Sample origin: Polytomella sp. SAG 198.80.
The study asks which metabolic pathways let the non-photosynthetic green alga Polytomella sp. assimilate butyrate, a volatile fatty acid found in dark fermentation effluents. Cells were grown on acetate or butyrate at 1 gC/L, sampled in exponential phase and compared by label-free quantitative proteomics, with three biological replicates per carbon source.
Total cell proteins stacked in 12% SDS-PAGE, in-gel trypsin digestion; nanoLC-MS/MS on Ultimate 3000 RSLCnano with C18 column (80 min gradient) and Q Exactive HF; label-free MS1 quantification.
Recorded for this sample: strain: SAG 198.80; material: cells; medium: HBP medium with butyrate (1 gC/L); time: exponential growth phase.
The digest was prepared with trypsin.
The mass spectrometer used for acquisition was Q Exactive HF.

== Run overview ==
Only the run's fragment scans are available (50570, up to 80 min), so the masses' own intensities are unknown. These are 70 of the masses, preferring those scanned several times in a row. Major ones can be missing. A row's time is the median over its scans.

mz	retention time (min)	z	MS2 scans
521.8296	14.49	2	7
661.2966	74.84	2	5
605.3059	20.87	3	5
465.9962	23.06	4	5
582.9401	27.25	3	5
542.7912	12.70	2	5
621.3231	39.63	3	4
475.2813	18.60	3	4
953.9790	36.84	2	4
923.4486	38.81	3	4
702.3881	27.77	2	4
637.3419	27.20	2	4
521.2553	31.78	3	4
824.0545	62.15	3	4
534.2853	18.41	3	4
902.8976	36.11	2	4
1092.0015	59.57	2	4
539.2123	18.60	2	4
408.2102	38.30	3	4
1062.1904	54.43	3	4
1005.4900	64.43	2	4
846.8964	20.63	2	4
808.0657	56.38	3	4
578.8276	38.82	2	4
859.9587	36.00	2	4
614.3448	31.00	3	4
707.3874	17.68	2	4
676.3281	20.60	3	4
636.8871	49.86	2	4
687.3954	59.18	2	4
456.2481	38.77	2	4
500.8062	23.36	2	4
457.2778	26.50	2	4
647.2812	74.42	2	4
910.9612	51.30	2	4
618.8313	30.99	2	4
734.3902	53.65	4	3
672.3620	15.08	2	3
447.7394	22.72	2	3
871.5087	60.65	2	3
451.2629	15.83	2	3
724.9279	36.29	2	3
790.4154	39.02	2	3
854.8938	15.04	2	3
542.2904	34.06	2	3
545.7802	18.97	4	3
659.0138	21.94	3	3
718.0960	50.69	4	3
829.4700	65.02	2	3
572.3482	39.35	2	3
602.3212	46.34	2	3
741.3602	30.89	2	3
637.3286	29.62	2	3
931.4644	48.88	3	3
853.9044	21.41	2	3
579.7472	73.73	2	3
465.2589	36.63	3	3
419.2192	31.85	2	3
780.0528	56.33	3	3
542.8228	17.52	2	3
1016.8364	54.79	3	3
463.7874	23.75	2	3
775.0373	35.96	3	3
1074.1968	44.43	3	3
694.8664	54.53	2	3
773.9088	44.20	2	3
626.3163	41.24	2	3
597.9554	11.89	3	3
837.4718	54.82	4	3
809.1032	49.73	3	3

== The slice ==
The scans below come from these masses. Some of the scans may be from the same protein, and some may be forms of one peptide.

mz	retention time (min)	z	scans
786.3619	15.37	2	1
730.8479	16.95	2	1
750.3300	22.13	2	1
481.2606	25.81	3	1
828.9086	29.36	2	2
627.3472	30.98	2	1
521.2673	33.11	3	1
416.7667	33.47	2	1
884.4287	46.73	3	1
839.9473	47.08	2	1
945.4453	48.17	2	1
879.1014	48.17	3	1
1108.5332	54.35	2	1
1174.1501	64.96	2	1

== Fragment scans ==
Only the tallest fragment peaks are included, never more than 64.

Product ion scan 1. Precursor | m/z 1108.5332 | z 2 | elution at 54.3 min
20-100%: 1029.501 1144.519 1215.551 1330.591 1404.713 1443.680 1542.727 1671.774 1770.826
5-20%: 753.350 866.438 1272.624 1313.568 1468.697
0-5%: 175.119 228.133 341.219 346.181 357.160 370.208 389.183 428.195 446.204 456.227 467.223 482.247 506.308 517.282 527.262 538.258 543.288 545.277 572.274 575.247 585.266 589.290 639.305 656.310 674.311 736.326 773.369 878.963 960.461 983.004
Identified fragments:
ion	m/z
y1	175.12
y3	467.22
y4	538.26
y5	639.31
y6	753.35
y7	866.44
y8	1029.50
y9	1144.52
y10	1215.55
y11	1330.59
y12	1443.68
y13	1542.73
y14	1671.77
y15	1770.83
b3	228.13
b5	446.20
b6	545.28
b7	674.31
y6-17	736.33
y11-17	1313.57
b5-18	428.20
b6-18	527.26
b7-18	656.31
a6	517.28
internal-VASM	389.18
Best candidate: GVASMVEVIDADYINTAYER (confidence 99%)

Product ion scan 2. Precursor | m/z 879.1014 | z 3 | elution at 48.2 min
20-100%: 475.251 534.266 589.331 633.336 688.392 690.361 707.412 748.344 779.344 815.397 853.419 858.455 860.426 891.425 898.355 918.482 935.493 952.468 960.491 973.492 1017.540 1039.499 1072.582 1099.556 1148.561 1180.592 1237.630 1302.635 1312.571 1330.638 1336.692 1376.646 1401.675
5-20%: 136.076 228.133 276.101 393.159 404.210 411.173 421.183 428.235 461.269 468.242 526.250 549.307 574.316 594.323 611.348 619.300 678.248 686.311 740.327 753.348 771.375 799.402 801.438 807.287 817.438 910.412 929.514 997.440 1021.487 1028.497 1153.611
Identified fragments:
ion	m/z
y4	461.27
y6	589.33
y7	688.39
y8	817.44
y9	918.48
y10	1017.54
y12	1237.63
y13	1336.69
y16^2+	858.46
y18^2+	935.49
y22^2+	1180.59
b3	276.10
internal-VGA	228.13
internal-PGHE	421.18
internal-PGHEI	534.27
internal-PMVPGH	619.30
Imm-Y	136.08
Best candidate: MGSYPMVPGHEIVGYVTEVGANVTK (confidence 90%)

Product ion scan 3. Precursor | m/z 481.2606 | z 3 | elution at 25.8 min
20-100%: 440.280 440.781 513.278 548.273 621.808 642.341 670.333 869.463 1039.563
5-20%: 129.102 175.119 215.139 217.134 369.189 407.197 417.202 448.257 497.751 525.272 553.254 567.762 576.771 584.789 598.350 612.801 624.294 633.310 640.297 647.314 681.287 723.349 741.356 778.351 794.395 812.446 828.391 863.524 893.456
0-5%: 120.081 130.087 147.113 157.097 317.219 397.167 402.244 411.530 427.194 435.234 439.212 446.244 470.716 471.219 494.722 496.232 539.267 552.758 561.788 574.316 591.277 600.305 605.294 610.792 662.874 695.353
Identified fragments:
ion	m/z
y1	147.11
y3	317.22
y4	448.26
y6	642.34
y8	812.45
y9	869.46
y9^2+	435.23
y11	1039.56
b2	157.10
y1-17	130.09
a2	129.10
Best candidate: VGVM[Oxidation]GLGGLGHMAVK (confidence 99%)

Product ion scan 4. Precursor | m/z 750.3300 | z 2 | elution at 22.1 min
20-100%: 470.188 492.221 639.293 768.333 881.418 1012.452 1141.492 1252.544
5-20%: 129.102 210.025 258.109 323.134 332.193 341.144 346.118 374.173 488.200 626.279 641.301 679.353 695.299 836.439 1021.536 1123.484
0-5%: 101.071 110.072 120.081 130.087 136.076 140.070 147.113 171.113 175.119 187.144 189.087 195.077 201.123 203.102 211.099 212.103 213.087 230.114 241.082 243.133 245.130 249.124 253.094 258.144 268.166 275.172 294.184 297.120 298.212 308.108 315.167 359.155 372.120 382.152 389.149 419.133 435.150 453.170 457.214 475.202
Identified fragments:
ion	m/z
y1	147.11
y2	275.17
y3	332.19
y4	492.22
y5	639.29
y6	768.33
y7	881.42
y8	1012.45
y9	1141.49
b3	359.16
b4	488.20
y1-18	129.10
y1-17	130.09
y2-17	258.14
y3-17	315.17
y4-17	475.20
y9-18	1123.48
y10-17	1252.54
y10-18^2+	626.28
b2-18	213.09
b3-18	341.14
b4-18	470.19
a2	203.10
internal-TQ-18	212.10
internal-TQ	230.11
internal-LE	243.13
internal-ML	245.13
internal-QE	258.11
internal-FC[Carbamidomethyl]	308.11
internal-C[Carbamidomethyl]GQ	346.12
internal-EML	374.17
internal-QEM	389.15
Imm-Q	101.07
Imm-F	120.08
Best candidate: ETQEMLEFC[Carbamidomethyl]GQK (confidence 99%)

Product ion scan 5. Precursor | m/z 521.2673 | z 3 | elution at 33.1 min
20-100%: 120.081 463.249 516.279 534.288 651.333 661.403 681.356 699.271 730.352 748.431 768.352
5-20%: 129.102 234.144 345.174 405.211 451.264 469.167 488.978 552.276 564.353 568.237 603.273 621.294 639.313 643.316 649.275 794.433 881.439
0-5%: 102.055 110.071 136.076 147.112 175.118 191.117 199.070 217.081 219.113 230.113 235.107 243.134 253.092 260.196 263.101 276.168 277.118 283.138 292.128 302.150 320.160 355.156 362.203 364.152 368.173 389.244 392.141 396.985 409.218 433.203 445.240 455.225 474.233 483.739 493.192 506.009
Identified fragments:
ion	m/z
y1	147.11
y2	234.14
y3	362.20
y4	463.25
y5	534.29
y6	681.36
y7	794.43
b2	276.17
b3	405.21
b4	552.28
b5	639.31
b5^2+	320.16
b6	768.35
b7	881.44
y1-18	129.10
y3-17	345.17
y4-18	445.24
y5-18	516.28
internal-FA-28	191.12
internal-SE-18	199.07
internal-SE	217.08
internal-FA	219.11
internal-TQ	230.11
internal-FS	235.11
internal-EL	243.13
internal-EF	277.12
internal-EFS	364.15
internal-EFSE	493.19
Imm-E	102.06
Imm-F	120.08
Best candidate: FKEFSELFATQSK (confidence 99%)

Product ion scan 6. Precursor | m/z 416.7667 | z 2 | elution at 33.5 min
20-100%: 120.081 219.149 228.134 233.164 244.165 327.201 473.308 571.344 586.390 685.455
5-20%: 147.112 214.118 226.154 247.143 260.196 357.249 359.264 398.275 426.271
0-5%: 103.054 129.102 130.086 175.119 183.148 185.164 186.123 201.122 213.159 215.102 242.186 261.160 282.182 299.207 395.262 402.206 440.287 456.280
Identified fragments:
ion	m/z
y1	147.11
y2	260.20
y3	359.26
y4	473.31
y5	586.39
y6	685.46
b2	247.14
y1-18	129.10
y1-17	130.09
y2-18	242.19
y4-17	456.28
a2	219.15
internal-VI-28	185.16
internal-NV-28	186.12
internal-VI	213.16
internal-NV	214.12
internal-IN	228.13
internal-VIN	327.20
internal-VINV	426.27
internal-INVL	440.29
Imm-F	120.08
Best candidate: FVINVLK (confidence 99%)

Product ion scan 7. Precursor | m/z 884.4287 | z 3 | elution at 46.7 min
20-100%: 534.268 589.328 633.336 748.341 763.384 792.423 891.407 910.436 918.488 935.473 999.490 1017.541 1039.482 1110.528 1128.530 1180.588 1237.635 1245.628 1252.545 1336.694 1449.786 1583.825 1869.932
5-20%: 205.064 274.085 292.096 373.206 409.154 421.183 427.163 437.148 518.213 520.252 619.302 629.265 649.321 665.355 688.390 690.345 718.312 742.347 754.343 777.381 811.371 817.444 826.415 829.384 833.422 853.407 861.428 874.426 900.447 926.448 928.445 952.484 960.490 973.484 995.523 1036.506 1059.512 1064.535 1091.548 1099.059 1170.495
Against scan 2, the neutral mass is about 15.98 Da heavier. Shared peaks include scan 2's y7, y8, y9, y10, y12, y13, y18^2+ and y22^2+.
Identified fragments:
ion	m/z
y6	589.33
y7	688.39
y8	817.44
y9	918.49
y10	1017.54
y12	1237.64
y13	1336.69
y14	1449.79
y18	1869.93
y18^2+	935.47
y21^2+	1099.06
y22^2+	1180.59
b2	205.06
b3	292.10
b3-18	274.09
b4-18	437.15
internal-PGHE	421.18
internal-PGHEI	534.27
internal-PMVPGH	619.30
internal-PGHEIV	633.34
Best candidate: M[Oxidation]GSYPMVPGHEIVGYVTEVGANVTK (confidence 99%)

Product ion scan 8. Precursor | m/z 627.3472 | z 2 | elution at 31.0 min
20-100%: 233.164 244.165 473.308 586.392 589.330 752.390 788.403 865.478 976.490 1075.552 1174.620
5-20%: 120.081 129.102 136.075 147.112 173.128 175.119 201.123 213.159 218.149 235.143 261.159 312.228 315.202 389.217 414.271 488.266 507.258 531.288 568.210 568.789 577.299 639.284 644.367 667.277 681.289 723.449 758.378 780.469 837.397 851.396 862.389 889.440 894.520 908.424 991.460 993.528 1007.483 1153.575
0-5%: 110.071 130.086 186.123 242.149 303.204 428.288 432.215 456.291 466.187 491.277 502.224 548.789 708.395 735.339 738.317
Identified fragments:
ion	m/z
y1	147.11
y2	218.15
y7	589.33
y8	752.39
y9	865.48
y10	993.53
b2	261.16
b3	389.22
y1-18	129.10
y1-17	130.09
y2-17	201.12
y10-18^2+	488.27
a2	233.16
internal-GLA	242.15
Imm-F	120.08
Imm-Y	136.08
Best candidate: FIQLYGGSGLAK (confidence 99%)

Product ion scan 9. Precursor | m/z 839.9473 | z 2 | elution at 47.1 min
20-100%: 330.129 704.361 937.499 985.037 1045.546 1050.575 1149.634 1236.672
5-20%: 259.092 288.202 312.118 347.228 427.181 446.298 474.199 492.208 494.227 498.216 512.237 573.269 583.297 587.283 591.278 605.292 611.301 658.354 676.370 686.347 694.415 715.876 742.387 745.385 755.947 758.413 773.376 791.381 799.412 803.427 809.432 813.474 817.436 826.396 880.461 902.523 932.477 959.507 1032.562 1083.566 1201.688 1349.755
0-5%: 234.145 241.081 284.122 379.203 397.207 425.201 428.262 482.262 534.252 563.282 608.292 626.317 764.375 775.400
Identified fragments:
ion	m/z
y2	234.15
y3	347.23
y4	446.30
y6	694.42
y7	809.43
y8	880.46
y9	937.50
y10	1050.58
y11	1149.63
y12	1236.67
y13	1349.76
b2	259.09
b3	330.13
b7	742.39
b8	799.41
y10-18	1032.56
b2-18	241.08
b3-18	312.12
b4-18	425.20
b5-18	512.24
b6-18	611.30
Best candidate: EEALSVLGADTFVISK (confidence 99%)

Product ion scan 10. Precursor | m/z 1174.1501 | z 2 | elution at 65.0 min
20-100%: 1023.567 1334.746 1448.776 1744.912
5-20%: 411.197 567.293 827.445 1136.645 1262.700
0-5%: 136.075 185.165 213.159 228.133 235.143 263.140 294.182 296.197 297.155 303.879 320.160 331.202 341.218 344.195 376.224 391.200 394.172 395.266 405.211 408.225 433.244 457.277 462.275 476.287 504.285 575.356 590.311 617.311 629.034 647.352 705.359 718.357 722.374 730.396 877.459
Identified fragments:
ion	m/z
y2	294.18
y4	567.29
y6	827.45
y8	1023.57
y9	1136.65
y11	1334.75
y12	1448.78
y15	1744.91
b2	213.16
b3	376.22
b4-18	457.28
a2	185.17
internal-VGA	228.13
internal-VY-28	235.14
internal-VY	263.14
internal-PAQ	297.16
internal-YVG	320.16
internal-PVF	344.20
internal-PAQN	411.20
internal-PVFLC[Carbamidomethyl]	617.31
internal-PVFLC[Carbamidomethyl]L	730.40
Imm-Y	136.08
Best candidate: LVYVGAPAQNPTLPVFLC[Carbamidomethyl]LFK (confidence 99%)

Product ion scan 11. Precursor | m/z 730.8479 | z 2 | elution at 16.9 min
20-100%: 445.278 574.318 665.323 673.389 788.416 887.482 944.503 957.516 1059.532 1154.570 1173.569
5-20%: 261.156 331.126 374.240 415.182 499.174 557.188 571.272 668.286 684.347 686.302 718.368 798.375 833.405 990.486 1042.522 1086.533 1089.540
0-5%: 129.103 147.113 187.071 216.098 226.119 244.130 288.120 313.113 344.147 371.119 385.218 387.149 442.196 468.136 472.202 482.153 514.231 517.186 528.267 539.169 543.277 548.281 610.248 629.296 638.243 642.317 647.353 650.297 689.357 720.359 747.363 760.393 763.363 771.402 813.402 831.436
Identified fragments:
ion	m/z
y1	147.11
y2	261.16
y3	374.24
y4	445.28
y5	574.32
y6	673.39
y7	788.42
y8	887.48
y9	944.50
y10	1059.53
y11	1173.57
b2	187.07
b3	288.12
b5	517.19
y1-18	129.10
y2-17	244.13
y12-17^2+	629.30
b5-18	499.17
b6-17	557.19
internal-TN	216.10
internal-DTN-18	313.11
internal-DTN	331.13
internal-DVE	344.15
internal-DGVD	387.15
internal-DVEA	415.18
Best candidate: ADTNDGVDVEALNK (confidence 99%)

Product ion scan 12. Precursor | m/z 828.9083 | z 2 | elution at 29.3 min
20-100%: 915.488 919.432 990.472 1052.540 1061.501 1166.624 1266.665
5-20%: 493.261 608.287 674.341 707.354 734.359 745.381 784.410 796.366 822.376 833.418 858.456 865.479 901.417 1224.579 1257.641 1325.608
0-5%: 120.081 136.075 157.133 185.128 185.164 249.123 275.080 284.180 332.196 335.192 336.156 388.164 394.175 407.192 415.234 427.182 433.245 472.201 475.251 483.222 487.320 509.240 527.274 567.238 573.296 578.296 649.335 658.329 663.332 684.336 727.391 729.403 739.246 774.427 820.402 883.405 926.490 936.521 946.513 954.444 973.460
Identified fragments:
ion	m/z
y3	335.19
y5	493.26
y6	608.29
y7	707.35
y8	822.38
y9	919.43
y10	990.47
y11	1061.50
y12	1224.58
y13	1325.61
b2	185.13
b3	332.20
b4	433.25
y5-18	475.25
y9-18	901.42
b4-18	415.23
b5-18	578.30
b6-18	649.34
a2	157.13
parent-17^2+	820.40
internal-FT	249.12
internal-TYA	336.16
internal-TYAA	407.19
internal-PDVD	427.18
internal-FTYA	483.22
Imm-F	120.08
Imm-Y	136.08
Best candidate: AIFTYAAPDVDGTSTK (confidence 99%)

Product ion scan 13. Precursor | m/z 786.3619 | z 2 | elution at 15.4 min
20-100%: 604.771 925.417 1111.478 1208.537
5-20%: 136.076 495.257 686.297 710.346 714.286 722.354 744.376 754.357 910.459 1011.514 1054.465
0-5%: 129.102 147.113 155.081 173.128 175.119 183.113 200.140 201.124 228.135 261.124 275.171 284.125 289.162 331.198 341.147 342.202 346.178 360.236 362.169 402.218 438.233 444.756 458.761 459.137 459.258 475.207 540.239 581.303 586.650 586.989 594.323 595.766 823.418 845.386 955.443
Identified fragments:
ion	m/z
y1	147.11
y3	275.17
y4	438.23
y5	495.26
y6	594.32
y7	754.36
y9	925.42
y10	1054.47
y11	1111.48
y12	1208.54
y12^2+	604.77
y13^2+	686.30
b2	201.12
y1-18	129.10
y2-18	200.14
y12-18^2+	595.77
b2-18	183.11
b3-18	346.18
a2	173.13
internal-PG	155.08
internal-YP	261.12
internal-PGE	284.13
internal-PGEG	341.15
internal-TYP	362.17
Imm-Y	136.08
Best candidate: VTYPGEGNC[Carbamidomethyl]VGYGAK (confidence 99%)

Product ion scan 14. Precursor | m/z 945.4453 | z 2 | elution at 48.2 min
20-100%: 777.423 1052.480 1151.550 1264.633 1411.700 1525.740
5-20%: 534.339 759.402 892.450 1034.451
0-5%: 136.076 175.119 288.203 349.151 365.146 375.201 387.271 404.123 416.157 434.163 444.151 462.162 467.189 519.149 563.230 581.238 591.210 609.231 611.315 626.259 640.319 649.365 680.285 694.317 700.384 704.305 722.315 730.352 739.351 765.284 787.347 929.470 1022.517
Identified fragments:
ion	m/z
y1	175.12
y2	288.20
y3	387.27
y4	534.34
y5	649.37
y6	777.42
y7	892.45
y8	1052.48
y9	1151.55
y10	1264.63
y11	1411.70
y12	1525.74
b4	365.15
b6	626.26
b5-17	462.16
b6-17	609.23
b7-17	722.32
internal-SNF	349.15
internal-NFL	375.20
internal-C[Carbamidomethyl]DQ	404.12
internal-C[Carbamidomethyl]DQD	519.15
Imm-Y	136.08
Best candidate: GGYSNFLVC[Carbamidomethyl]DQDFVLR (confidence 99%)

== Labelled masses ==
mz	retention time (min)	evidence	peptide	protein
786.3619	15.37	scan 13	VTYPGEGNC[Carbamidomethyl]VGYGAK	Enoyl reductase (ER) domain-containing protein (A0A7S0UZI6)
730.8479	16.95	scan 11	ADTNDGVDVEALNK	Enoyl reductase (ER) domain-containing protein (A0A7S0UZI6)
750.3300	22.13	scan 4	ETQEMLEFC[Carbamidomethyl]GQK	Enoyl reductase (ER) domain-containing protein (A0A7S0UZI6)
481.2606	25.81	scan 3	VGVM[Oxidation]GLGGLGHMAVK	Enoyl reductase (ER) domain-containing protein (A0A7S0UZI6)
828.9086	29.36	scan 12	AIFTYAAPDVDGTSTK	Enoyl reductase (ER) domain-containing protein (A0A7S0UZI6)
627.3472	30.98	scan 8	FIQLYGGSGLAK	Enoyl reductase (ER) domain-containing protein (A0A7S0UZI6)
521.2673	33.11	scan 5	FKEFSELFATQSK	Enoyl reductase (ER) domain-containing protein (A0A7S0UZI6)
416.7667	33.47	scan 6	FVINVLK	Enoyl reductase (ER) domain-containing protein (A0A7S0UZI6)
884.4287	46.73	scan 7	M[Oxidation]GSYPMVPGHEIVGYVTEVGANVTK	Enoyl reductase (ER) domain-containing protein (A0A7S0UZI6)
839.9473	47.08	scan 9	EEALSVLGADTFVISK	Enoyl reductase (ER) domain-containing protein (A0A7S0UZI6)
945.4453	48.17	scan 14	GGYSNFLVC[Carbamidomethyl]DQDFVLR	Enoyl reductase (ER) domain-containing protein (A0A7S0UZI6)
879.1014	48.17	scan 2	MGSYPMVPGHEIVGYVTEVGANVTK	Enoyl reductase (ER) domain-containing protein (A0A7S0UZI6)
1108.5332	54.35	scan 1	GVASMVEVIDADYINTAYER	Enoyl reductase (ER) domain-containing protein (A0A7S0UZI6)
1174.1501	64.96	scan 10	LVYVGAPAQNPTLPVFLC[Carbamidomethyl]LFK	Enoyl reductase (ER) domain-containing protein (A0A7S0UZI6)

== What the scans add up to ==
- Scans 1, 2, 3, 4, 5, 6, 7, 8, 9, 10, 11, 12, 13 and 14: 13 peptides of Enoyl reductase (ER) domain-containing protein (PPAR00522_LOCUS9525, A0A7S0UZI6, Polytomella parva). These scans cover residues 29-54, 61-88, 132-156, 190-221, 257-271, 291-306, 344-364, 378-409 and 419-425 of its 429 residues.